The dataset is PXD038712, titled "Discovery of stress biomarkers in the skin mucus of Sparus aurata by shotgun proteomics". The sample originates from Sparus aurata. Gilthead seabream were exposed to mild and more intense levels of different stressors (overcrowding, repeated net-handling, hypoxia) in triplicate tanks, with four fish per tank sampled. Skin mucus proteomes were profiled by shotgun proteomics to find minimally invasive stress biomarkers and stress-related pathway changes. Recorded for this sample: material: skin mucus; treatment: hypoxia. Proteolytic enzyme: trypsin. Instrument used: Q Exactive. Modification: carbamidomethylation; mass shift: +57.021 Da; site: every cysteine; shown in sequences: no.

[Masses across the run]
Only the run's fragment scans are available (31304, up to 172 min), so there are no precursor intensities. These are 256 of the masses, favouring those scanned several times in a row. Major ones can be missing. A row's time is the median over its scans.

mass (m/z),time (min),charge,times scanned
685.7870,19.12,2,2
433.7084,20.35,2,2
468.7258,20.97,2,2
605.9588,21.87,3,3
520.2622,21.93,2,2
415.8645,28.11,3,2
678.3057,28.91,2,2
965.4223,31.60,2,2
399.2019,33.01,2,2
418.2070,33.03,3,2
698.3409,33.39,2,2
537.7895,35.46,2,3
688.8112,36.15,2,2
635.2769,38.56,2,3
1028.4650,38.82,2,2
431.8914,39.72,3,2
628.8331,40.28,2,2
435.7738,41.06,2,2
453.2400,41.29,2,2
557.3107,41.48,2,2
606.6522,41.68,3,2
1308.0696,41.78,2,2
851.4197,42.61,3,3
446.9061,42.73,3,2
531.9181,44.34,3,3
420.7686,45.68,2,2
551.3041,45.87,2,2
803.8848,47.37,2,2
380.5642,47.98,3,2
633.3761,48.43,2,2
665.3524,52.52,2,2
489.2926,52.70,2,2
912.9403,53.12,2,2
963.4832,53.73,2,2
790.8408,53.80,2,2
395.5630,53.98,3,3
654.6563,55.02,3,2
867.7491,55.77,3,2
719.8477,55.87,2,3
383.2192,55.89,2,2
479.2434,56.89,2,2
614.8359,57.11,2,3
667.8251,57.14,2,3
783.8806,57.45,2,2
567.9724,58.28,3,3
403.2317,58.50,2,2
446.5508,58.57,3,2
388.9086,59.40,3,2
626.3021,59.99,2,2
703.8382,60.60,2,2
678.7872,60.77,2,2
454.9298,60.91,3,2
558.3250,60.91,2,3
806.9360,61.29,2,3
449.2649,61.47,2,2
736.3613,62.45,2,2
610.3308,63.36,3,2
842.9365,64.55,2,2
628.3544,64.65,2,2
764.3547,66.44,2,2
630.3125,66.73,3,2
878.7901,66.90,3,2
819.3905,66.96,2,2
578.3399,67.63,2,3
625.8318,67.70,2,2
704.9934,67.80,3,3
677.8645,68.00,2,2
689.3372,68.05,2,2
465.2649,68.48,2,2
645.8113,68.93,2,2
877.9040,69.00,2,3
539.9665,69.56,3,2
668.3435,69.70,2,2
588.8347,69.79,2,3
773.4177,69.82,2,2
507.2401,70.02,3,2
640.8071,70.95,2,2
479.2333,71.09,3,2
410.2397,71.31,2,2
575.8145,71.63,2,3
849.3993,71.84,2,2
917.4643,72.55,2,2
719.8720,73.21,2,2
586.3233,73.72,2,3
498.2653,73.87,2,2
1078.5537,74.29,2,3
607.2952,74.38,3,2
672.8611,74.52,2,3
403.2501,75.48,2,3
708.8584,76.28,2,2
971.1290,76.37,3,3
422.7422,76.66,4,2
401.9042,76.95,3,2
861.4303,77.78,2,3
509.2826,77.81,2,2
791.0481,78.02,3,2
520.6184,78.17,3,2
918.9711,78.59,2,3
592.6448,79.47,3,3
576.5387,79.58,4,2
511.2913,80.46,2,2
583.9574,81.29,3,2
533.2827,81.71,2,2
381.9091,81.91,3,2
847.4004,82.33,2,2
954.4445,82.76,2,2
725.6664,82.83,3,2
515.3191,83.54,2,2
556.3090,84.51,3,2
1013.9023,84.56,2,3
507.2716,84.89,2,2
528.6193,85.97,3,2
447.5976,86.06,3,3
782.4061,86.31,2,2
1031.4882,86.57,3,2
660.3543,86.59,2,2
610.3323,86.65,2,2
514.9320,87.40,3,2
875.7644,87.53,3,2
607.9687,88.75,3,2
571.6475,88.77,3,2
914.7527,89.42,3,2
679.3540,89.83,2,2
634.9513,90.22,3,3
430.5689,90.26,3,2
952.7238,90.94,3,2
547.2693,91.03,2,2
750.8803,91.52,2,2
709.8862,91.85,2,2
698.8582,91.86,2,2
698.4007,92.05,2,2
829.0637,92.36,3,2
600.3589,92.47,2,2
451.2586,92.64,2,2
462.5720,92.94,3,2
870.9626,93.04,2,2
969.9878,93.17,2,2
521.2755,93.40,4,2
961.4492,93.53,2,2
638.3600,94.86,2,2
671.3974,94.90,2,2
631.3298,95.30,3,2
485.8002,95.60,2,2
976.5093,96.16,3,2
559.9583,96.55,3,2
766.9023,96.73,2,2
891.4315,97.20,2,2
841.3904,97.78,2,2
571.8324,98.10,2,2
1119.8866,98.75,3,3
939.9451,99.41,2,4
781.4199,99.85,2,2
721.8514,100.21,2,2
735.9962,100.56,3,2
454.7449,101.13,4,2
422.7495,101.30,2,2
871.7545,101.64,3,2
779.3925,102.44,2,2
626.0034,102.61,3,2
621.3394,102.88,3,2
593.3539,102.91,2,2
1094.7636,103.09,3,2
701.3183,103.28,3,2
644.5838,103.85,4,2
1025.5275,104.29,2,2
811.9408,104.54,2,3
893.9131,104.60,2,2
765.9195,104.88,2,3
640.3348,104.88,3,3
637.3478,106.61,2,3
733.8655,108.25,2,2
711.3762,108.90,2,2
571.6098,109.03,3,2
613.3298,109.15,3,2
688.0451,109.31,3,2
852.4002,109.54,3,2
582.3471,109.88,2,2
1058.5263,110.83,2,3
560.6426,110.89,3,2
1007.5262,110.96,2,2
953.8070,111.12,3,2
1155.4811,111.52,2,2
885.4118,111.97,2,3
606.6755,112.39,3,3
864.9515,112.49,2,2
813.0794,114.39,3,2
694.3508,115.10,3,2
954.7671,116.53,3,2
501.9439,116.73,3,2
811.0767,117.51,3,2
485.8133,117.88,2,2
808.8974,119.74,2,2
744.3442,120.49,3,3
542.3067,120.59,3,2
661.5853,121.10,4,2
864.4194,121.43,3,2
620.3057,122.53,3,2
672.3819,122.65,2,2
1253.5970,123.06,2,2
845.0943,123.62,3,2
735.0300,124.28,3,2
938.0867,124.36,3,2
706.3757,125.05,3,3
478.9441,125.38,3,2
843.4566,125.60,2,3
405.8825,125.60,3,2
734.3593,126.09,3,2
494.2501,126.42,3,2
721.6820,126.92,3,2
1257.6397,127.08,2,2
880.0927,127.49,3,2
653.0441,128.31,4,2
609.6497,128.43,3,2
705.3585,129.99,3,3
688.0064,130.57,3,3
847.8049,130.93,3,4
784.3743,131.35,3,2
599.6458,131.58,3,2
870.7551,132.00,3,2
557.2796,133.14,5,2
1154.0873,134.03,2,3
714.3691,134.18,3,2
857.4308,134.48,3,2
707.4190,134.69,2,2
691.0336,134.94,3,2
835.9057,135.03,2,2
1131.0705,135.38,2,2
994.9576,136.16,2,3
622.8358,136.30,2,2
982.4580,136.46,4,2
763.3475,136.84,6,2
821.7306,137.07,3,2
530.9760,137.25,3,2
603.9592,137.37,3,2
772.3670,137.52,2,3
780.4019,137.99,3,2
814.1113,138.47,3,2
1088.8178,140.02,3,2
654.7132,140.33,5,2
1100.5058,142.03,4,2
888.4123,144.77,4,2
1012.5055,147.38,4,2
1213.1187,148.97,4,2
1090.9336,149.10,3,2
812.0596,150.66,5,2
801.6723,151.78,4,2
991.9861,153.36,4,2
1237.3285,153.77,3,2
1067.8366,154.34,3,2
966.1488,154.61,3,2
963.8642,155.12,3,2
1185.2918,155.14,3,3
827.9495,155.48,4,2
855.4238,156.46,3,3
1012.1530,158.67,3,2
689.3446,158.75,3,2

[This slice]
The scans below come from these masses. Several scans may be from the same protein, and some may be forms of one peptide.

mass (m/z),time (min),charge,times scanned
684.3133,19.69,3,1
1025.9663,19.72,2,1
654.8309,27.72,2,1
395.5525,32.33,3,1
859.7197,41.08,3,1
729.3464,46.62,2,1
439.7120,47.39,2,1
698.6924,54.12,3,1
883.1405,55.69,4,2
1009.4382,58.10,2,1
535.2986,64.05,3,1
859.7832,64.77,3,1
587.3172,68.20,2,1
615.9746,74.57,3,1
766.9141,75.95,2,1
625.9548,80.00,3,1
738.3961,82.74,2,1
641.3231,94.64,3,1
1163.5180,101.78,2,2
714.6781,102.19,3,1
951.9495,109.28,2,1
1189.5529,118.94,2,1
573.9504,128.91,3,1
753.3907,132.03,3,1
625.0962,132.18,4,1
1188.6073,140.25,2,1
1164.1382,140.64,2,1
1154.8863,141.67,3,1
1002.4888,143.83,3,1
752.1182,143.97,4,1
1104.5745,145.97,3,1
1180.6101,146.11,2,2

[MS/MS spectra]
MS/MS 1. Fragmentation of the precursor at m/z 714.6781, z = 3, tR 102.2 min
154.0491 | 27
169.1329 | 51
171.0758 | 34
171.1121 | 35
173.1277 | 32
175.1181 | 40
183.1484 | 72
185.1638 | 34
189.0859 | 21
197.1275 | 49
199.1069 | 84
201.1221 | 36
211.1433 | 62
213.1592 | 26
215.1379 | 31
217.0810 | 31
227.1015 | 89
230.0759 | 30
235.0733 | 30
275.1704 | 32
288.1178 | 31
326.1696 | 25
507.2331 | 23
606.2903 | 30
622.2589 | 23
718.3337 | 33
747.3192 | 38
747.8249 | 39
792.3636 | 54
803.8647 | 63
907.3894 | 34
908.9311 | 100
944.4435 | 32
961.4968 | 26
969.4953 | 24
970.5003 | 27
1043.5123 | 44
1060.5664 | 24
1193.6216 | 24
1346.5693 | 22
Call: VPEPILFTNSHDGIDMNSR
Match probability: 99%
Ions assigned:
y1 175.12
y4 507.23
y5 622.26
y7 792.36
y8 907.39
y12 1346.57
y13^2 747.32
y14^2 803.86
y16^2 908.93
y16^3 606.29
b2 197.13
b3 326.17
a2 169.13
y13^2 iso1 747.82

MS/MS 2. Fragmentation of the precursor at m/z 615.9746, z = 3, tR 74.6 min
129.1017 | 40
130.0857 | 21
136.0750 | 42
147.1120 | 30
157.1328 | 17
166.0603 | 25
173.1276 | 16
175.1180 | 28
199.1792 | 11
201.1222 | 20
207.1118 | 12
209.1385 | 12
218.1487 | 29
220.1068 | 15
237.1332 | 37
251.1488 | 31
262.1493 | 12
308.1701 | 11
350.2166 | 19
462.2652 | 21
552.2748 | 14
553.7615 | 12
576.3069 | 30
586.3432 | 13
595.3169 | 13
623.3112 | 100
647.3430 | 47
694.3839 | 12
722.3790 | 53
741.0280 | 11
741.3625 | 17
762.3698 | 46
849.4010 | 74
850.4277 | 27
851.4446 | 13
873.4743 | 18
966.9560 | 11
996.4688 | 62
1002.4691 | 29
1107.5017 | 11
Call: LHVSDAVQFSDANSISR
Match probability: 99%
Ions assigned:
y1 175.12
y2 262.15
y4 462.27
y5 576.31
y6 647.34
y7 762.37
y8 849.40
y9 996.47
b2 251.15
b3 350.22
b5 552.27
b6 623.31
b7 722.38
y10-17 1107.50
y10-18^2 553.76
a6 595.32
a7 694.38
int SI-28 173.13
int SI 201.12
int HV-28 209.14
int HV 237.13

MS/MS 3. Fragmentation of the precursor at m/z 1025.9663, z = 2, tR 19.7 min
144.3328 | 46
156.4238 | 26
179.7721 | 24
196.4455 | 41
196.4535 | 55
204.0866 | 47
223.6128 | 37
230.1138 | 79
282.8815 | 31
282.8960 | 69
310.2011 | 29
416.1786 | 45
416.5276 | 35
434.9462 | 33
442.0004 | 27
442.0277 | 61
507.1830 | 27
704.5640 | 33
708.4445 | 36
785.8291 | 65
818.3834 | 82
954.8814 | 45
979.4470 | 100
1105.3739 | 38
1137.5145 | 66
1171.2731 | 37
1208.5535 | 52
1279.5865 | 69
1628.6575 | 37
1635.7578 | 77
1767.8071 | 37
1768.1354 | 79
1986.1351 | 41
Call: TQGEPTGTAASAGSAGNNSTSGK
Match probability: 90%
Ions assigned:
y11 979.45
y13 1137.51
y14 1208.55
y15 1279.59
y19 1635.76
y19^2 818.38
b2 230.11
b4 416.18

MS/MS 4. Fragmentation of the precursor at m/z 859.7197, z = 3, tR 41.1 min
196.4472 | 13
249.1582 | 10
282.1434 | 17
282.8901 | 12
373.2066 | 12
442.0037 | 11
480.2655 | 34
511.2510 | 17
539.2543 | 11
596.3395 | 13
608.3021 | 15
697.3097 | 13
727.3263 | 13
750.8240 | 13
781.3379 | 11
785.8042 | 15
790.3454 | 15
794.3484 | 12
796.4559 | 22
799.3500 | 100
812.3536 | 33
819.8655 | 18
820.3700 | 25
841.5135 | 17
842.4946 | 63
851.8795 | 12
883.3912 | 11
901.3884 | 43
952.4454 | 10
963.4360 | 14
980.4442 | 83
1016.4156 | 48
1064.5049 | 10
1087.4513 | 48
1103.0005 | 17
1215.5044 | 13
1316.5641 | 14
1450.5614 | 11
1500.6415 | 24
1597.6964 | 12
Call: PGMSPPSSAPAPPSTQADSSSCPHAR
Match probability: 90%
Ions assigned:
y4 480.27
y6 727.33
y8 901.39
y9 1016.42
y10 1087.45
y11 1215.50
y12 1316.56
y14 1500.64
y14^2 750.82
y15 1597.70
y15^2 799.35
y17^2 883.39
y22^2 1103.00
b9 812.35
b11 980.44
y15-18^2 790.35
b9-18 794.35
a11 952.45
int SPP 282.14
int PPSTQ 511.25

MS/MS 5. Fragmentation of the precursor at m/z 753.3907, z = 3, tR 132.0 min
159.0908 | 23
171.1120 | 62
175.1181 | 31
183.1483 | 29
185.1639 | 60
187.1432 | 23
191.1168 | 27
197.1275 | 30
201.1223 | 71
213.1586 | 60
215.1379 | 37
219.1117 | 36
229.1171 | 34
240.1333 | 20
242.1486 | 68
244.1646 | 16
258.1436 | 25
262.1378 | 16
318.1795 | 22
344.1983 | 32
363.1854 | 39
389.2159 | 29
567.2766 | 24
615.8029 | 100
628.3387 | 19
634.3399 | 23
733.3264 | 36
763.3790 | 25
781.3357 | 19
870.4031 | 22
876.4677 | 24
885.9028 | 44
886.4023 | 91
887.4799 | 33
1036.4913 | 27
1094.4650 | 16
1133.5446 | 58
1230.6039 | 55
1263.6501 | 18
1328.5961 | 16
Call: VLMLTLQNDPPCLETGITDK
Match probability: 90%
Ions assigned:
y2 262.14
y3 363.19
y6 634.34
y7 763.38
y8 876.47
y9 1036.49
y10 1133.54
y10^2 567.28
y11 1230.60
y11^2 615.80
b2 213.16
b3 344.20
y5-18^2 258.14
y12-17 1328.60
a2 185.16
int GI 171.11
int LT-28 187.14
int LT-18 197.13
int LT 215.14
int LQ 242.15

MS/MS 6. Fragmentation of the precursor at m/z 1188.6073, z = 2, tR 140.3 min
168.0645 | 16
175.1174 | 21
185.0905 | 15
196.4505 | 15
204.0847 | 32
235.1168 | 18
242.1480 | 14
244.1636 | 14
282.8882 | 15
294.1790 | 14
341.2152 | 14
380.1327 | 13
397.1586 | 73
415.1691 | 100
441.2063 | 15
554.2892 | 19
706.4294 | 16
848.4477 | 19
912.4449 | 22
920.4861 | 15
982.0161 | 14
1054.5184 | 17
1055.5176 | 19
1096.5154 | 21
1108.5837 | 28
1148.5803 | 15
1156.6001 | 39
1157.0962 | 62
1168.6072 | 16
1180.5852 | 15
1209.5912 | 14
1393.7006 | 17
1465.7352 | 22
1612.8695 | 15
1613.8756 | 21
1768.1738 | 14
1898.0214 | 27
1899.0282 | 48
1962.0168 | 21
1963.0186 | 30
Call: NYHPNTQIQILAAGAETM[+15.9949]LFK
Match probability: 90%
Ions assigned:
y2 294.18
y4 554.29
y8 912.44
y10 1054.52
y18 1962.02
b3 415.17
b9 1096.52
b10 1209.59
b12 1393.70
y8-64 848.45
y18-64 1898.02
b3-18 397.16
parent-64^2 1156.60
int PNTQ 441.21
y10 iso1 1055.52
parent-64^2 iso1 1157.10
y18-64 iso1 1899.03
y18 iso1 1963.02

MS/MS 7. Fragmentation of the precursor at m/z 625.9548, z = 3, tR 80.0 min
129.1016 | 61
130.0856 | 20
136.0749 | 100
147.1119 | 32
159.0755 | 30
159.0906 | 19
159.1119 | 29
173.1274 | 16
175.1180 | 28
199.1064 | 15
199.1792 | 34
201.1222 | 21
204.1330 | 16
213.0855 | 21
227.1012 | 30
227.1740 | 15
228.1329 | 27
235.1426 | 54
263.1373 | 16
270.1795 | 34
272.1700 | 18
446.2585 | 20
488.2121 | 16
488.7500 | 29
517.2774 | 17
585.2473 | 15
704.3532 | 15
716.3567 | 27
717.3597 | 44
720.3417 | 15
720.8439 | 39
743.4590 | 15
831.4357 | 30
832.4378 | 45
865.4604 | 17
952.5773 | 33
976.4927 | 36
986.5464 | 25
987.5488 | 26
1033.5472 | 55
Call: DAPETQEEPEEFVVEK
Match probability: 60%
Other contenders: something else, 40%
Ions assigned:
y1 147.11
y8 976.49
y8^2 488.75
y1-18 129.10
y1-17 130.09
a2 159.08

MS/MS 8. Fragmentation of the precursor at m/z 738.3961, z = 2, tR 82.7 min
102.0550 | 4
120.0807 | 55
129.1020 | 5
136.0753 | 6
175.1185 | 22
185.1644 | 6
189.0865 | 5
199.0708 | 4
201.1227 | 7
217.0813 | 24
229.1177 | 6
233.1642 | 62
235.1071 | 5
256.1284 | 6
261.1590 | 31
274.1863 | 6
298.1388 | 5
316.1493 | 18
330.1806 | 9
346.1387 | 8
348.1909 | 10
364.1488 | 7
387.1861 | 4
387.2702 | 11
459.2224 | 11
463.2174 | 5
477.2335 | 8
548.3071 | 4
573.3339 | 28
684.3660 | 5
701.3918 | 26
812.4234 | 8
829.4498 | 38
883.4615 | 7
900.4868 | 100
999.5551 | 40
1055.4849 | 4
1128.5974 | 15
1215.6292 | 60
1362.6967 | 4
Call: LFSEVAQQGELVR
Match probability: 99%
Ions assigned:
y1 175.12
y2 274.19
y3 387.27
y5 573.33
y6 701.39
y7 829.45
y8 900.49
y9 999.56
y10 1128.60
y11 1215.63
y12 1362.70
b2 261.16
b3 348.19
b4 477.23
y6-17 684.37
y7-17 812.42
y8-17 883.46
b3-18 330.18
b4-18 459.22
a2 233.16
int SE-28 189.09
int SE-18 199.07
int EV-28 201.12
int SE 217.08
int EV 229.12
int FS 235.11
int SEV-18 298.14
int SEV 316.15
int FSE-18 346.14
int FSE 364.15
int SEVA 387.19
int FSEV 463.22
imm. E 102.06
imm. F 120.08

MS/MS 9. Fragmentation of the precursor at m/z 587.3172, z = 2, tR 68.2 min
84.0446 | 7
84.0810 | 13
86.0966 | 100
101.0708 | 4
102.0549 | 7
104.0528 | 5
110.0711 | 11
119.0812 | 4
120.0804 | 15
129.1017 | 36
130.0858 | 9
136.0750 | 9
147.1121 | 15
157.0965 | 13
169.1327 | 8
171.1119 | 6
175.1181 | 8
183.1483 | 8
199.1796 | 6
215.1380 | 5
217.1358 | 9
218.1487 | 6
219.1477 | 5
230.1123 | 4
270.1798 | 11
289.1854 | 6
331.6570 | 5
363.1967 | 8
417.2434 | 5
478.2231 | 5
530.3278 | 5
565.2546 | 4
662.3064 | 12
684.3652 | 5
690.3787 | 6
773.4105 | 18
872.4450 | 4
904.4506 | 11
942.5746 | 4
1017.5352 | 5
Call: GVLMNEIQAAK
Match probability: 99%
Ions assigned:
y1 147.11
y2 218.15
y3 289.19
y4 417.24
y5 530.33
y7 773.41
y8 904.45
y9 1017.54
b2 157.10
b3 270.18
y1-17 130.09
a2 129.10
imm. E-18 84.04
imm. K-17 84.08
imm. L/I 86.10
imm. Q 101.07
imm. E 102.05
imm. M 104.05
Likely interfering peptide: IGRIEDVTPIPSDSTR (3+, m/z 585.98): b2 171.11, y1 175.12, y3 363.20, y4 478.22, y5 565.25, y6 662.31, b6 684.37, y8 872.45

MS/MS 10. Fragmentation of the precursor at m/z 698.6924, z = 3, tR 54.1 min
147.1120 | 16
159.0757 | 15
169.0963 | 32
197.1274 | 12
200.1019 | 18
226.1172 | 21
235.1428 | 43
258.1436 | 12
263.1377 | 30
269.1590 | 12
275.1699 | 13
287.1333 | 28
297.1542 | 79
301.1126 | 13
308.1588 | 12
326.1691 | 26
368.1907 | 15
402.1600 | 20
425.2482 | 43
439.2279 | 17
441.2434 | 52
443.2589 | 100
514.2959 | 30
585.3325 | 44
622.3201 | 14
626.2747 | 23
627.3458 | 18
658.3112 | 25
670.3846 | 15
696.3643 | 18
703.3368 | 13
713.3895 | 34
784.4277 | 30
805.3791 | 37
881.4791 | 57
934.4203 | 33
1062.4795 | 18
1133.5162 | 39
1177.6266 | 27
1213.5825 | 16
Call: [-17.0265]-QITGQDYKPGAAPAQAAPAQK
Match probability: 99%
Ions assigned:
y1 147.11
y2 275.17
y4 443.26
y5 514.30
y6 585.33
y7 713.39
y8 784.43
y9 881.48
y9^2 441.24
y13 1177.63
b3 326.17
b6 626.27
b12 1213.58
y2-17 258.14
y4-18 425.25
y7-17 696.36
b3-18 308.16
a2 197.13
int TG 159.08
int AP 169.10
int AQ 200.10
int PGA 226.12
int TGQ 287.13
int PAQ 297.15
int GQD 301.11
int APAQ 368.19
int TGQD 402.16
int PAQAA 439.23
Likely interfering peptide: VYAQEFGEEAPR (2+, m/z 698.33): b2 263.14, y6 658.31, y7 805.38, y8 934.42, y9 1062.48, y10 1133.52

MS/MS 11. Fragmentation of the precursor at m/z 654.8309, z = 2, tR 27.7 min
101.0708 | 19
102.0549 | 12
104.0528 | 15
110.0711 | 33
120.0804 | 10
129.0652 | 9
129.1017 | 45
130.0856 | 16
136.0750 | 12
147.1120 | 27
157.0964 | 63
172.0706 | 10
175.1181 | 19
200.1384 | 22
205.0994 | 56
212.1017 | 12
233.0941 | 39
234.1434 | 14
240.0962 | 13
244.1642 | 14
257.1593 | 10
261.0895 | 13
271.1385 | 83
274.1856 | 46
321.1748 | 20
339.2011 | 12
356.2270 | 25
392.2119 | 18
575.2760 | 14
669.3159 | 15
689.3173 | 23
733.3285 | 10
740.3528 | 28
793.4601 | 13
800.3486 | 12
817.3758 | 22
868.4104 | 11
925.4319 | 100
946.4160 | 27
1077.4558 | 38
Call: VGNIGQANYASSK
Match probability: 99%
Ions assigned:
y1 147.11
y2 234.14
y3 321.17
y4 392.21
y6 669.32
y7 740.35
y8 868.41
y9 925.43
b2 157.10
b3 271.14
y1-17 130.09
a2 129.10
int GN 172.07
imm. Q 101.07
imm. Y 136.08
Likely interfering peptide: TMMEQNGEDVR (2+, m/z 655.28): y1 175.12, b2 233.09, y2 274.19, y5 575.28, y6 689.32, y7 817.38, y8 946.42, y9 1077.46

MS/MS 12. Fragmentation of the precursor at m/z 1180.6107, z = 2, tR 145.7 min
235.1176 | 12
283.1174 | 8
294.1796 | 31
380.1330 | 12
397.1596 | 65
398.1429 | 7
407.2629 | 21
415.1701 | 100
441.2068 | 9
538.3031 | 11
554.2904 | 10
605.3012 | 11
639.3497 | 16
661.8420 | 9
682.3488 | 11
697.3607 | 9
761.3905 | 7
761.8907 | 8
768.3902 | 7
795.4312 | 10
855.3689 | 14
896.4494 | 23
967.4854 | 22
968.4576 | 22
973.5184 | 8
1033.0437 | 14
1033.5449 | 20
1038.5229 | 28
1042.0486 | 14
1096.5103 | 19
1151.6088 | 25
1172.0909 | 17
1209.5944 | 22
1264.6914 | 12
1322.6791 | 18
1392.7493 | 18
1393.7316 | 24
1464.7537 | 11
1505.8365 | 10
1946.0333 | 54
Relative to scan 6, this peptide measures about 15.99 Da lighter. Recurring here: that scan's b3, b9, b10 and y2. Moved by the same mass: scan 6's y4 to 538.30, y8 to 896.45, y10 to 1038.52, y18 to 1946.03.
Call: NYHPNTQIQILAAGAETMLFK
Match probability: 99%
Ions assigned:
y2 294.18
y3 407.26
y4 538.30
y5 639.35
y6 768.39
y8 896.45
y9 967.49
y10 1038.52
y11 1151.61
y12 1264.69
y13 1392.75
y14 1505.84
y18 1946.03
y18^2 973.52
y19^2 1042.05
b3 415.17
b7 855.37
b8 968.46
b9 1096.51
b10 1209.59
b10^2 605.30
b11 1322.68
b11^2 661.84
b12^2 697.36
b13 1464.75
b14^2 761.39
y19-18^2 1033.04
b3-18 397.16
b3-17 398.14
parent-17^2 1172.09
int HP 235.12
int PNTQ 441.21
int PNTQI 554.29
int PNTQIQ 682.35
b14^2 iso1 761.89
y19-18^2 iso1 1033.54

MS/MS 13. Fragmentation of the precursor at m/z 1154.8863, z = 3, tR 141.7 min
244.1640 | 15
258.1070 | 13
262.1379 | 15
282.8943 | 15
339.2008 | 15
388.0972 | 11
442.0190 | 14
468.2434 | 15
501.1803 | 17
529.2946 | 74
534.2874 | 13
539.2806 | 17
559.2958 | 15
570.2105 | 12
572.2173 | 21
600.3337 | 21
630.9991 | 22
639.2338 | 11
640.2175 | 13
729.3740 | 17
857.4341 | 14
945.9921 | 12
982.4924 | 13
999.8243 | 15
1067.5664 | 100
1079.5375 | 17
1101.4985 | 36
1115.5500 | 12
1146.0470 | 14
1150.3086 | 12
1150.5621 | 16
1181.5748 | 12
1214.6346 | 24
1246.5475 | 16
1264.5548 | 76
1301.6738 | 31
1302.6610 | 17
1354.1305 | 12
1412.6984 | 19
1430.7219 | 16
Call: EGDLAMISHFYPEDNNSLQSFPIQEAPAVDK
Match probability: 90%
Ions assigned:
y2 262.14
y5 529.29
y6 600.33
y7 729.37
y8 857.43
y10 1067.57
y10^2 534.29
y11 1214.63
y12 1301.67
b10 1101.50
b11 1264.55
y13-17 1412.70
b11-18 1246.55
int QE 258.11
int PIQ 339.20
int PIQE 468.24
int PIQEA 539.28
int PEDNN 570.21

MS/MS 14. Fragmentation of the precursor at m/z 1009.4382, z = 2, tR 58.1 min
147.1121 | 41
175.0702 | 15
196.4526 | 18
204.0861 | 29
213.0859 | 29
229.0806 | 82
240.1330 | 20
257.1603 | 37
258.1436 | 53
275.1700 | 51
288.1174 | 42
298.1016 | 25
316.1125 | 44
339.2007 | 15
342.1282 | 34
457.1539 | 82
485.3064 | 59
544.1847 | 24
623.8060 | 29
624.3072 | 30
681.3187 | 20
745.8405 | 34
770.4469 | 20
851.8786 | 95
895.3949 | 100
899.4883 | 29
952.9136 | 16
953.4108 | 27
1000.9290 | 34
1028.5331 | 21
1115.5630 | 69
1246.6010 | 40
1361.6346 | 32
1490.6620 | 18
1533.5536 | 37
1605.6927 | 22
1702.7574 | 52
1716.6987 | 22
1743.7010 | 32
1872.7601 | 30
Call: [+42.0106]-ADSPDEDMSEEREPLQK
Match probability: 99%
Ions assigned:
y1 147.11
y2 275.17
y4 485.31
y6 770.45
y7 899.49
y8 1028.53
y9 1115.56
y10 1246.60
y10^2 623.81
y11 1361.63
y11^2 681.32
y12 1490.66
y12^2 745.84
y13 1605.69
y14 1702.76
y14^2 851.88
y15^2 895.39
y16^2 952.91
b2 229.08
b3 316.11
b13 1533.55
b15 1743.70
y2-18 257.16
y2-17 258.14
b3-18 298.10
a3 288.12
int PD 213.09
int PLQ 339.20
int PDE 342.13
int PDED 457.15
y10^2 iso1 624.31
y16^2 iso1 953.41

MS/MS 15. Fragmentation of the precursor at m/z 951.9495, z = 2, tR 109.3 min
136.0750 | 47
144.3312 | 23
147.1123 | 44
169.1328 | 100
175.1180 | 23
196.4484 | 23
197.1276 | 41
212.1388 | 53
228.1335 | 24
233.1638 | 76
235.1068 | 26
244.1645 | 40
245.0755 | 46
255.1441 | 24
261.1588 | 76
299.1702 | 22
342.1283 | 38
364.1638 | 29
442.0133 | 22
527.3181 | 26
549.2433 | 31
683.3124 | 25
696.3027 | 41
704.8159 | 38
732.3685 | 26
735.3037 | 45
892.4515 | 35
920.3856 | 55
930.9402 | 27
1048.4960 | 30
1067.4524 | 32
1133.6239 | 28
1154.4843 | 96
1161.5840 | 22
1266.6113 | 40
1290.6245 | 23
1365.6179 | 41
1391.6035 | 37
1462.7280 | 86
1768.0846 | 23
Call: LFFSPRSFGQGEANCGK via the M+1 peak
Match probability: 99%
Ions assigned:
y1 147.11
y3 364.16
y5 549.24
y7 735.30
y9 920.39
y10 1067.45
y11 1154.48
b2 261.16
a2 233.16

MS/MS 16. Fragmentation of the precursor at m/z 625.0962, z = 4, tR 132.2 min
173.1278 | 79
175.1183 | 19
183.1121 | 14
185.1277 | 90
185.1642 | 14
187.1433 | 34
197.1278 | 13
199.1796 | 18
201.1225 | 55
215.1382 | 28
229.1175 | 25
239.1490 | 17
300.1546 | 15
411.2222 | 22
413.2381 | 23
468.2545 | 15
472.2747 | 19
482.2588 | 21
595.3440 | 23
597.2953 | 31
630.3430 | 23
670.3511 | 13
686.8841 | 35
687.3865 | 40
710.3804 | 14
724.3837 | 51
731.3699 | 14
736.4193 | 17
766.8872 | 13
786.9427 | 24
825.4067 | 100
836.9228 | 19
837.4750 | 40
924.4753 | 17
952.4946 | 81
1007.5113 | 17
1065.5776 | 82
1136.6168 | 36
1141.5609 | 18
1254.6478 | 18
Call: VRPDELDVTVLTDQGLKDELLK via the M+1 peak
Match probability: 90%
Ions assigned:
y3^2 187.14
y11^2 630.34
y12^2 686.88
y13^2 736.42
y14^2 786.94
b4 468.25
b5 597.30
b6 710.38
b7 825.41
b8 924.48
b2-17 239.15
b9-18 1007.51
y12^2 iso1 687.39

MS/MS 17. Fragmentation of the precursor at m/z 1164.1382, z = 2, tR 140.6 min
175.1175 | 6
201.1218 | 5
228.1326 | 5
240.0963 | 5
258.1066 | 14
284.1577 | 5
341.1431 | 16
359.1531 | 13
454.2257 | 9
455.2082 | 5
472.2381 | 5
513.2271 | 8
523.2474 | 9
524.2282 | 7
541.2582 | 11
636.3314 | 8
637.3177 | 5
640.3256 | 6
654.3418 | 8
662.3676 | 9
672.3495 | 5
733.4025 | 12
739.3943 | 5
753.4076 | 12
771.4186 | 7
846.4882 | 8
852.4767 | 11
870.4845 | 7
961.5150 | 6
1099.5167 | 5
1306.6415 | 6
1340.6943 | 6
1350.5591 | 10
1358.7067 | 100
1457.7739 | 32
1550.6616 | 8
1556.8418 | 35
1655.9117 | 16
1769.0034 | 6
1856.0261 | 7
Call: QETISLVVVPSNVDIATTEALK
Match probability: 98%
Ions assigned:
y6 662.37
y7 733.40
y8 846.49
y9 961.52
y13 1358.71
y14 1457.77
y15 1556.84
y16 1655.91
y17 1769.00
y18 1856.03
b2 258.11
b3 359.15
b4 472.24
b6 672.35
b7 771.42
b8 870.48
y13-18 1340.69
b2-18 240.10
b3-18 341.14
b4-18 454.23
b4-17 455.21
b5-18 541.26
b6-18 654.34
b7-18 753.41
b8-18 852.48
int IS 201.12
int VPS 284.16
int PSNVD 513.23

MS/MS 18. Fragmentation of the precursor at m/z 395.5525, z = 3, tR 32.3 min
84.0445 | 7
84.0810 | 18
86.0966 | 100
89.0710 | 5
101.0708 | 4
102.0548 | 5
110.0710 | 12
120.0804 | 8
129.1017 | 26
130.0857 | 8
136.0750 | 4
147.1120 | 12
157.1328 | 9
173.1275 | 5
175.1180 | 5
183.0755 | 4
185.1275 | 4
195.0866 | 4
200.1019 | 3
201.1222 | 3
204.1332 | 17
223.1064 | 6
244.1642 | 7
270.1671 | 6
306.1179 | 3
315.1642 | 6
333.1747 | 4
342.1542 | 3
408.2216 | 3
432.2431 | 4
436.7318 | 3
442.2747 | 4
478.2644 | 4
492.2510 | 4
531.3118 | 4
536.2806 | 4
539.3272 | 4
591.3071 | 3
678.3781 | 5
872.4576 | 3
Call: IAQGHFVVEGK
Match probability: 99%
Ions assigned:
y1 147.11
y2 204.13
y3 333.17
y4 432.24
y5 531.31
y6 678.38
y7^2 408.22
y8 872.46
y8^2 436.73
y10^2 536.28
b2 185.13
y1-18 129.10
y1-17 130.09
y3-18 315.16
y9-17^2 492.25
a2 157.13
int GH 195.09
int AQ 200.10
int GHF 342.15
imm. E-18 84.04
imm. K-17 84.08
imm. L/I 86.10
imm. Q 101.07
imm. E 102.05
imm. H 110.07
imm. F 120.08

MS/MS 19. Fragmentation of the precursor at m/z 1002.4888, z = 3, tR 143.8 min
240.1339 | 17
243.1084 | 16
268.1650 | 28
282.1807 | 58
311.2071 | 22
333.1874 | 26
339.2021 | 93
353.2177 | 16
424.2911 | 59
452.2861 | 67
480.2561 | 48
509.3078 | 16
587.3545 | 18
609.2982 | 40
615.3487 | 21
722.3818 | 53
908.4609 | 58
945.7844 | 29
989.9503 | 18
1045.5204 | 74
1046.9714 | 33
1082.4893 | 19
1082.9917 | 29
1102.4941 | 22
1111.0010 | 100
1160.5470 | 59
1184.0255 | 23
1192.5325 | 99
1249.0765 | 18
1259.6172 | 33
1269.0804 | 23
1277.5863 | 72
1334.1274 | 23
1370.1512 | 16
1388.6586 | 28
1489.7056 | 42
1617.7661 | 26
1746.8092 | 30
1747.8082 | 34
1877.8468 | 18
Call: VAPALGLYGANTMEQTEVDHWLEFSAR
Match probability: 99%
Ions assigned:
y3 333.19
y4 480.26
y5 609.30
y6 722.38
y7 908.46
y8 1045.52
y9 1160.55
y10 1259.62
y11 1388.66
y12 1489.71
y15 1877.85
y16^2 989.95
y17^2 1046.97
y18^2 1082.49
y19^2 1111.00
y20^2 1192.53
y21^2 1249.08
y22^2 1277.59
y23^2 1334.13
y25^3 945.78
b3 268.17
b4 339.20
b5 452.29
b6 509.31
y19-17^2 1102.49
y20-17^2 1184.03
y22-17^2 1269.08
a4 311.21
a5 424.29
int APA 240.13
int GAN 243.11
int PAL 282.18
int APAL 353.22
int PALGLY 615.35
y18^2 iso1 1082.99

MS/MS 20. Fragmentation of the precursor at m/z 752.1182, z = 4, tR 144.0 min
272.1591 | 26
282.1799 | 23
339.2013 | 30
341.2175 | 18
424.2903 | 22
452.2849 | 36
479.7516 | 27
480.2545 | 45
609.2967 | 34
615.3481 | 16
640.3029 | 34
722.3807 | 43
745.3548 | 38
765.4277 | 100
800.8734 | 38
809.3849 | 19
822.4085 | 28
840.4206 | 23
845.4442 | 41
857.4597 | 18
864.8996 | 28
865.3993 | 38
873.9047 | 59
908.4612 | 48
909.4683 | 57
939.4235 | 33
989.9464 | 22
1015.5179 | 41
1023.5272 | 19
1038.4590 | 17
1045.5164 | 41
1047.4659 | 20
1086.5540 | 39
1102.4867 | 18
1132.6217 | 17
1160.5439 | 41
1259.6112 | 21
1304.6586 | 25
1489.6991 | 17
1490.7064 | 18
The same neutral mass as scan 19, in a different charge state and at about the same time. Shared peaks include scan 19's y5, y6, y7, y8, y9, y10, y12 and y16^2.
Call: VAPALGLYGANTMEQTEVDHWLEFSAR
Match probability: 99%
Ions assigned:
y4 480.25
y5 609.30
y6 722.38
y7 908.46
y8 1045.52
y9 1160.54
y10 1259.61
y12 1489.70
y12^2 745.35
y13^2 809.38
y14^2 873.90
y15^2 939.42
y16^2 989.95
b4 339.20
b5 452.28
y13-17^2 800.87
y14-18^2 864.90
y14-17^2 865.40
y17-17^2 1038.46
y19-17^2 1102.49
a5 424.29
int PAL 282.18
int PALGLY 615.35
y12 iso1 1490.71

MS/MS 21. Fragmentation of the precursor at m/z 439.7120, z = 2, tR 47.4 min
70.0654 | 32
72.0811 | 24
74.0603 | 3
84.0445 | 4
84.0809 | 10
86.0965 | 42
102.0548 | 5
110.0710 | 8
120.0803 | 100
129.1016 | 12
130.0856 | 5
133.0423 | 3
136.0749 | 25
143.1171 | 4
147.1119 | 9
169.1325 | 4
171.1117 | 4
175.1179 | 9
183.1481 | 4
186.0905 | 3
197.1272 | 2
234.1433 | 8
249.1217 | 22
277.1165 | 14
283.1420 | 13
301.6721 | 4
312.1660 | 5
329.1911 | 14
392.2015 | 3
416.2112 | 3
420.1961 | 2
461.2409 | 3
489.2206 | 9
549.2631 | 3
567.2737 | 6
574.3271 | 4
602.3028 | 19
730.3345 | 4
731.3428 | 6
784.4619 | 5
Call: FELCPGR
Match probability: 99%
Ions assigned:
y1 175.12
y3 329.19
y4 489.22
y5 602.30
y6 731.34
b2 277.12
y3-17 312.17
a2 249.12
imm. P 70.07
imm. E-18 84.04
imm. L/I 86.10
imm. E 102.05
imm. F 120.08
imm. C(cam) 133.04

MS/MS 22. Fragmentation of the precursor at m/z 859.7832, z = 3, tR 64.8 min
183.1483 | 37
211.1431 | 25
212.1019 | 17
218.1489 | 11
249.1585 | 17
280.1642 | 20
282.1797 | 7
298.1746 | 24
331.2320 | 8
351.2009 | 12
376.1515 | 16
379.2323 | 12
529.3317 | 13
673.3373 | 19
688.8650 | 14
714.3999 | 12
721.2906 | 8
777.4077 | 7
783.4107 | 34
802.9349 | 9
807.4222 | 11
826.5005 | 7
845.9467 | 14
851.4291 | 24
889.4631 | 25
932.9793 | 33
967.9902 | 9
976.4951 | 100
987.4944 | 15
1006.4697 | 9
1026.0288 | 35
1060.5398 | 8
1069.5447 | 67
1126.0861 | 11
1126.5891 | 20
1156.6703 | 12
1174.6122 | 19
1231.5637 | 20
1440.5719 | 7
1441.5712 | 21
Call: unidentified

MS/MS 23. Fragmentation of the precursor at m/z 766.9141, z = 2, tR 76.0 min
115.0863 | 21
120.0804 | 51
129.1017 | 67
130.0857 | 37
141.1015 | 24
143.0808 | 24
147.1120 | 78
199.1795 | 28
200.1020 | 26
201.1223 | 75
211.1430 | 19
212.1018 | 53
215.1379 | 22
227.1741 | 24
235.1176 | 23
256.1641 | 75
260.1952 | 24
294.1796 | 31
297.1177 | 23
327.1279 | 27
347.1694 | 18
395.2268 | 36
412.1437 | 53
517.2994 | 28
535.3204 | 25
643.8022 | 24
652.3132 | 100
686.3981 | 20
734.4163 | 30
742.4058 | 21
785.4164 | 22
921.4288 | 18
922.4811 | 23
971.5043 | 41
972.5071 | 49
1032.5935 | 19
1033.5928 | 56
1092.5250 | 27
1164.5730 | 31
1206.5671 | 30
Call: AALLNQHYQVTFK
Match probability: 99%
Ions assigned:
y1 147.11
y2 294.18
y3 395.23
y6 785.42
y7 922.48
y9 1164.57
b2 143.08
b3 256.16
y1-18 129.10
y1-17 130.09
a2 115.09
imm. F 120.08
Likely interfering peptide: DIPNDNEAQFQIK (2+, m/z 766.37): y2 260.20, y4 535.32, y6 734.42, y9 1092.53, y10 1206.57

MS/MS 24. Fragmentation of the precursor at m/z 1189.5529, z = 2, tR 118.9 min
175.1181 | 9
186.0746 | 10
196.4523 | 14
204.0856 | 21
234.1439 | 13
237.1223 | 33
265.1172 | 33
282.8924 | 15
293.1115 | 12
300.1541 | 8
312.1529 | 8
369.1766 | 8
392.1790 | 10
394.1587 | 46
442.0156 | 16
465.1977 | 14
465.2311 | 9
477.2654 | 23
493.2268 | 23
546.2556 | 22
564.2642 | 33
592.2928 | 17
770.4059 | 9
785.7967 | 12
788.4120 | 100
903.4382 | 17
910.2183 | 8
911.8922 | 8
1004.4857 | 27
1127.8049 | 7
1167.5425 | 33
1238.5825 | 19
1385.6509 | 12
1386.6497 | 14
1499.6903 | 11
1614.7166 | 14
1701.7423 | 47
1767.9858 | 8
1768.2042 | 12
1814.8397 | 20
Call: TYEVAISDNFAYTDPVDGSVSK
Match probability: 99%
Ions assigned:
y2 234.14
y5 477.27
y6 592.29
y8 788.41
y9 903.44
y10 1004.49
y11 1167.54
y12 1238.58
y13 1385.65
y14 1499.69
y15 1614.72
y16 1701.74
y17 1814.84
b2 265.12
b3 394.16
b4 493.23
b5 564.26
y8-18 770.41
b5-18 546.26
a2 237.12
a4 465.23
int YE 293.11
int EVA 300.15
int DPV 312.15
int PVDG 369.18
int YEV 392.18
y13 iso1 1386.65

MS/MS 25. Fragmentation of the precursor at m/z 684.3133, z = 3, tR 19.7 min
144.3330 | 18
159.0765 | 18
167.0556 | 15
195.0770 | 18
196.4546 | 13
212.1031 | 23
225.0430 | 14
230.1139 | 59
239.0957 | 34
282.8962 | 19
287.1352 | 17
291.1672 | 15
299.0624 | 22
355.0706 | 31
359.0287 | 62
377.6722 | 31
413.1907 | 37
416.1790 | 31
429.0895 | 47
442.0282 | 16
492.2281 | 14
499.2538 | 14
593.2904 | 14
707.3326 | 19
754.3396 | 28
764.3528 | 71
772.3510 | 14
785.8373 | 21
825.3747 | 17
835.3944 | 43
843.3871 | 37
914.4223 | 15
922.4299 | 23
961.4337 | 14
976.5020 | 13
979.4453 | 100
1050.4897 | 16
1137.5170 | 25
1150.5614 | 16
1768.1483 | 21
The same neutral mass as scan 3, at another charge and at about the same time. Shared peaks include scan 3's b2, b4, y11 and y13.
Call: TQGEPTGTAASAGSAGNNSTSGK
Match probability: 99%
Ions assigned:
y3 291.17
y6 593.29
y7 707.33
y8 764.35
y9 835.39
y10 922.43
y11 979.45
y12 1050.49
y13 1137.52
b2 230.11
b3 287.14
b4 416.18
b8 772.35
b9 843.39
b10 914.42
y11-18 961.43
b2-18 212.10
b8-18 754.34
b9-18 825.37
int TG 159.08
int PTGTAA 499.25

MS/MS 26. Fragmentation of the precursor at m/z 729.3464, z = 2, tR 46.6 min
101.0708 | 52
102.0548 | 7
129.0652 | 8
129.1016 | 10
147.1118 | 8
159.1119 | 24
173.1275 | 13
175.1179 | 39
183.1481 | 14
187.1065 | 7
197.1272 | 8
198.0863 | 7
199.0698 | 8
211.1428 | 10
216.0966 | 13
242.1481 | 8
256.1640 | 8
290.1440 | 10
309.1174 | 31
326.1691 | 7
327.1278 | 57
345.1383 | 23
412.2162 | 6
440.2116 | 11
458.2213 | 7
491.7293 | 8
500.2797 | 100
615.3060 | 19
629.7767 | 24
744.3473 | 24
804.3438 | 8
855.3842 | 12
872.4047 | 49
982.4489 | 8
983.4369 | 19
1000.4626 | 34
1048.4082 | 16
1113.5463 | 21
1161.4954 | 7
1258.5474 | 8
Call: ESQLQQEDPIDR
Match probability: 99%
Ions assigned:
y1 175.12
y2 290.14
y4 500.28
y5 615.31
y6 744.35
y7 872.40
y8 1000.46
y9 1113.55
b3 345.14
b4 458.22
y7-17 855.38
y8-18 982.45
y8-17 983.44
y8-18^2 491.73
b2-18 199.07
b3-18 327.13
b4-18 440.21
a1 102.05
int PI-28 183.15
int SQ-18 198.09
int PI 211.14
int SQ 216.10
int QL 242.15
int DPI 326.17
imm. Q 101.07

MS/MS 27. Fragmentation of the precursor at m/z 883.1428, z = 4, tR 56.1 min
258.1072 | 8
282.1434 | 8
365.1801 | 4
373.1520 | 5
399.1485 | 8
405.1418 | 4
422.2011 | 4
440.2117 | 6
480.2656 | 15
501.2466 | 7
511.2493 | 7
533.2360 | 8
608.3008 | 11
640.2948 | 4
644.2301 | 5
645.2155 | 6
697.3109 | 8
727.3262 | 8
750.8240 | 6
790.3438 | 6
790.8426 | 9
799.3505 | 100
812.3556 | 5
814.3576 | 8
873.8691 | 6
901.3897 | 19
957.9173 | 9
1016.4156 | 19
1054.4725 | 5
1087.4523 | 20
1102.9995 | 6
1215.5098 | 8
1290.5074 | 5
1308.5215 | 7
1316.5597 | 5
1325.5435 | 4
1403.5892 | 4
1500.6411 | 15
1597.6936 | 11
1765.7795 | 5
Compared with scan 4, the neutral mass is about 952.40 Da heavier. Shared peaks include scan 4's y10, y11, y12, y14, y14^2, y15, y15^2 and y22^2.
Call: QETGMDYKPGMSPPSSAPAPPSTQADSSSCPHAR
Match probability: 90%
Ions assigned:
y4 480.27
y5 640.29
y6 727.33
y7 814.36
y8 901.39
y9 1016.42
y10 1087.45
y11 1215.51
y12 1316.56
y13 1403.59
y14 1500.64
y14^2 750.82
y15 1597.69
y15^2 799.35
y15^3 533.24
y17 1765.78
y21^2 1054.47
y22^2 1103.00
b2 258.11
b12 1325.54
y15-18^2 790.34
y15-17^2 790.84
b4-17 399.15
b6-18 644.23
b6-17 645.22
b12-17 1308.52
b17-18^2 873.87
b19-18^2 957.92
int SPP 282.14
int PGMS 373.15
int TGMD 405.14
int PPSSA 440.21
int PPSTQ 511.25

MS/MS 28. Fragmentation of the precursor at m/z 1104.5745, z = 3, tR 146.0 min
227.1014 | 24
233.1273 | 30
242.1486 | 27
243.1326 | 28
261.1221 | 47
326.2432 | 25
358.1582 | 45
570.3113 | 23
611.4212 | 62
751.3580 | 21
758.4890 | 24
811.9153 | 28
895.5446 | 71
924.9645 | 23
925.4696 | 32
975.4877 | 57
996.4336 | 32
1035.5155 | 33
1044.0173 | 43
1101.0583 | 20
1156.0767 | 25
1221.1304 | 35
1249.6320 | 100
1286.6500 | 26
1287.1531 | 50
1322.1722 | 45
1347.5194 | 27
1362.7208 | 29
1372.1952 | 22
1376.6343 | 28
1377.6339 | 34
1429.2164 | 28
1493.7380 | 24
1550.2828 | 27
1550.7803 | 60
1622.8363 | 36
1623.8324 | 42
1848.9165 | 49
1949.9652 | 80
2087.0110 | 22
Call: VILEDVAMLQIHPDQFTYTSDHFPIIIR
Match probability: 90%
Ions assigned:
y5 611.42
y6 758.49
y7 895.54
y16 1949.97
y16^2 975.49
y17 2087.01
y17^2 1044.02
y20^2 1221.13
y21^2 1286.65
y22^2 1322.17
y24^2 1429.22
y25^2 1493.74
y26^2 1550.28
b3 326.24
b5 570.31
b16^2 925.47
y19-17^2 1156.08
int LQ 242.15
int LE 243.13
int LED 358.16
y21^2 iso1 1287.15
y26^2 iso1 1550.78
Likely interfering peptide: YPVPEPYLPLNFINSTGMR (2+, m/z 1104.57): b2 261.12, y11 1249.63, y12 1362.72, y14 1622.84, y16 1848.92

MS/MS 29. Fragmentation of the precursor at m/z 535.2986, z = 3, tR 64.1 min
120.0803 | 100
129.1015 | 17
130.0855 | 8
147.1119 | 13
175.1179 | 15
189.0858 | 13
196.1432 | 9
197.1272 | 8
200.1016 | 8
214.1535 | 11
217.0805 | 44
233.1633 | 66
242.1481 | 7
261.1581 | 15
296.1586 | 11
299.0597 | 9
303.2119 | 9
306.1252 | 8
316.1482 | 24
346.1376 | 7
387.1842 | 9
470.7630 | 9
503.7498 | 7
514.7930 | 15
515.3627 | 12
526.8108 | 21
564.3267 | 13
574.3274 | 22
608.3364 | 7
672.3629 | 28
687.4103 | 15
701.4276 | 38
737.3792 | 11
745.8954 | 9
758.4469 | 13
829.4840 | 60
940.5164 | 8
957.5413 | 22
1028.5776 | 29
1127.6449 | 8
Against scan 8, the neutral mass is about 128.10 Da heavier. Recurring here: scan 8's b2. Shifted by that mass: that scan's y1 to 303.21 (y2 here), y3 to 515.36 (y4 here), y5 to 701.43 (y6 here), y6 to 829.48 (y7 here), y7 to 957.54 (y8 here).
Call: LFSEVAQQGELVRK
Match probability: 99%
Ions assigned:
y1 147.11
y2 303.21
y4 515.36
y6 701.43
y7 829.48
y8 957.54
y9 1028.58
y9^2 514.79
y10 1127.64
y10^2 564.33
y12^2 672.36
y13^2 745.90
b2 261.16
y1-18 129.10
y1-17 130.09
y8-17 940.52
y8-17^2 470.76
y13-17^2 737.38
a2 233.16
int SE-28 189.09
int AQ 200.10
int SE 217.08
int SEV 316.15
int SEVA 387.18
imm. F 120.08

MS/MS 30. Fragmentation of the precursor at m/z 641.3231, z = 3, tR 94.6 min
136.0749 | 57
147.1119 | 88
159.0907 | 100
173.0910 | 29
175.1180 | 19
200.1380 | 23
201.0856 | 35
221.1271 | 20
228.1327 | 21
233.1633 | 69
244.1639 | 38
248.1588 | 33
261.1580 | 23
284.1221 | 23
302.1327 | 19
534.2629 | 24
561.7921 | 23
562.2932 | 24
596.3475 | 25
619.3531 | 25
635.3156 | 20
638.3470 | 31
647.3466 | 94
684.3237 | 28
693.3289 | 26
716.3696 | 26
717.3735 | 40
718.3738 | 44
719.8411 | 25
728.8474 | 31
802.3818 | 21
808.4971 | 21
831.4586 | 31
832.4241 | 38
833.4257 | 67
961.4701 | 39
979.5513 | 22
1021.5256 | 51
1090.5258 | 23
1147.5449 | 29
Call: TREFLWQEGHTAFATK
Match probability: 99%
Ions assigned:
y1 147.11
y2 248.16
y6 638.35
y8 832.42
b4 534.26
b5 647.35
b6 833.43
b8 1090.53
b9 1147.54
b11^2 693.33
b12^2 728.85
b13^2 802.38
b11-18^2 684.32
b12-18^2 719.84
a5 619.35
parent-18^3 635.32
parent^2 961.47
int TA 173.09
int FL-28 233.16
int FL 261.16
imm. W 159.09

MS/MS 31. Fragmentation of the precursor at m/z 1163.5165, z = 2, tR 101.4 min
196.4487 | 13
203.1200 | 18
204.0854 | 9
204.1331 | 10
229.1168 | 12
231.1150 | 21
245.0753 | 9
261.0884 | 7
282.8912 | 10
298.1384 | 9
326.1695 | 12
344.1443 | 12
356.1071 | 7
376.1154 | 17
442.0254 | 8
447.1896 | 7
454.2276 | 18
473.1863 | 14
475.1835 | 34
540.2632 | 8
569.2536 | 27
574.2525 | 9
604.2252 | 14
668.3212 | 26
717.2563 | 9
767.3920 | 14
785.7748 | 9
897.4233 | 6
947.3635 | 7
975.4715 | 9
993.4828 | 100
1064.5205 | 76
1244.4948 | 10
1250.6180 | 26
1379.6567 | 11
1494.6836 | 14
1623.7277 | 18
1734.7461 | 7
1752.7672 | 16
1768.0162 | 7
Call: VMEDVEEDESVAPEVVDSYGK
Match probability: 99%
Ions assigned:
y2 204.13
y4 454.23
y5 569.25
y6 668.32
y7 767.39
y9 993.48
y10 1064.52
y12 1250.62
y13 1379.66
y14 1494.68
y15 1623.73
y16 1752.77
b2 231.12
b4 475.18
b5 574.25
b8 947.36
y9-18 975.47
y16-18 1734.75
b11-18 1244.49
a2 203.12
a4 447.19
int VE 229.12
int ED 245.08
int ME 261.09
int APE 298.14
int PEV 326.17
int EDV 344.14
int MED 376.12
int EDVE 473.19
int PEVVD 540.26

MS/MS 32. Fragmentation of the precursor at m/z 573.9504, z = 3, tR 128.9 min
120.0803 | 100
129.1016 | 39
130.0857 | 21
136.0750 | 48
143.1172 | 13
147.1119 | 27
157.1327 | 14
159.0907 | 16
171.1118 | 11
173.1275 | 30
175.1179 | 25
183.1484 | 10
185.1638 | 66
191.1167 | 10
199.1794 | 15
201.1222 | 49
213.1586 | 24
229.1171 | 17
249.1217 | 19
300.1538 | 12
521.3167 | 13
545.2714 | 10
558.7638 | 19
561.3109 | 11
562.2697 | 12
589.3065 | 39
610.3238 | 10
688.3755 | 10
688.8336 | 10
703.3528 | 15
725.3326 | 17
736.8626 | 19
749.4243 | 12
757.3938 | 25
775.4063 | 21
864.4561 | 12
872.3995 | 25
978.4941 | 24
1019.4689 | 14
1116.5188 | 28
Call: LVEFNPFFYHYSR via the M+1 peak
Match probability: 99%
Ions assigned:
y1 175.12
y4 562.27
y5 725.33
y6 872.40
y7 1019.47
y8 1116.52
y8^2 558.76
b2 213.16
a2 185.16
int VE-28 201.12
int VE 229.12
imm. F 120.08
imm. Y 136.08

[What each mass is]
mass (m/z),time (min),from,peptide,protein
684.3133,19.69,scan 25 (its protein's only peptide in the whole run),TQGEPTGTAASAGSAGNNSTSGK,ZNF609 (rests on one peptide)
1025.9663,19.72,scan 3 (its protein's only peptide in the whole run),TQGEPTGTAASAGSAGNNSTSGK,ZNF609 (rests on one peptide)
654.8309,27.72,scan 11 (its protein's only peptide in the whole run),VGNIGQANYASSK,HSD17B8 (rests on one peptide)
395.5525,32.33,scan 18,IAQGHFVVEGK,GALM
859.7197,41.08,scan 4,PGMSPPSSAPAPPSTQADSSSCPHAR,EPRS1
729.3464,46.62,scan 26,ESQLQQEDPIDR,RABGAP1L
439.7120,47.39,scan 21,FELCPGR,NANS
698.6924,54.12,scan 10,[-17.0265]-QITGQDYKPGAAPAQAAPAQK,EPRS1
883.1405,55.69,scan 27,QETGMDYKPGMSPPSSAPAPPSTQADSSSCPHAR,EPRS1
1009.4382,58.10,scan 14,[+42.0106]-ADSPDEDMSEEREPLQK,trim35-28
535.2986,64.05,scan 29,LFSEVAQQGELVRK,EPRS1
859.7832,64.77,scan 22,unlabelled,-
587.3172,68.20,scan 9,GVLMNEIQAAK,RABGAP1L
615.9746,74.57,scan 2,LHVSDAVQFSDANSISR,EPRS1
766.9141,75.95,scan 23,AALLNQHYQVTFK,EPRS1
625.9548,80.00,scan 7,DAPETQEEPEEFVVEK (uncertain),"CBX3, if the peptide is right"
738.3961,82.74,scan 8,LFSEVAQQGELVR,EPRS1
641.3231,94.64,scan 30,TREFLWQEGHTAFATK,EPRS1
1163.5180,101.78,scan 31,VMEDVEEDESVAPEVVDSYGK,NANS
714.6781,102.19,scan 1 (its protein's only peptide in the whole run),VPEPILFTNSHDGIDMNSR,PSME3 (rests on one peptide)
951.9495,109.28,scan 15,LFFSPRSFGQGEANCGK via the M+1 peak,Prothrombin (A0A671UFW5)
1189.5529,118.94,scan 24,TYEVAISDNFAYTDPVDGSVSK,efcab7
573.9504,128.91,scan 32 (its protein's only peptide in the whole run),LVEFNPFFYHYSR via the M+1 peak,UBR1 (rests on one peptide)
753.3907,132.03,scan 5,VLMLTLQNDPPCLETGITDK,oxsr1
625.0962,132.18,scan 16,VRPDELDVTVLTDQGLKDELLK via the M+1 peak,tmpoa
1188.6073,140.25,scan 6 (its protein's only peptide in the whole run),NYHPNTQIQILAAGAETM[+15.9949]LFK,scinla (rests on one peptide)
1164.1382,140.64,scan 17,QETISLVVVPSNVDIATTEALK,Mx3
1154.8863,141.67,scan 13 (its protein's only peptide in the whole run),EGDLAMISHFYPEDNNSLQSFPIQEAPAVDK,NR2C2AP (rests on one peptide)
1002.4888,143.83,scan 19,VAPALGLYGANTMEQTEVDHWLEFSAR,EPRS1
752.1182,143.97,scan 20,VAPALGLYGANTMEQTEVDHWLEFSAR,EPRS1
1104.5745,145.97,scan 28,VILEDVAMLQIHPDQFTYTSDHFPIIIR,EPRS1
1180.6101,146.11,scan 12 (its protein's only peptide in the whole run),NYHPNTQIQILAAGAETMLFK,scinla (rests on one peptide)

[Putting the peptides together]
- Scans 2, 4, 8, 10, 19, 20, 23, 27, 28, 29 and 30: 10 peptides of Bifunctional glutamate/proline--tRNA ligase (EPRS1, A0A671YUF6). These scans cover residues 39-55, 60-86, 215-227, 249-276, 802-835, 949-969, 1068-1081 and 1327-1342 of its 1675 residues.
- Scans 9 and 26: 2 peptides of RAB GTPase activating protein 1 like (RABGAP1L, A0A671V3M4). These scans cover residues 777-788 and 988-998 of its 1032 residues.
- Scans 21 and 31: 2 peptides of N-acetylneuraminate-9-phosphate synthase (NANS, A0A671UX62). These scans cover residues 5-11 and 335-355 of its 359 residues.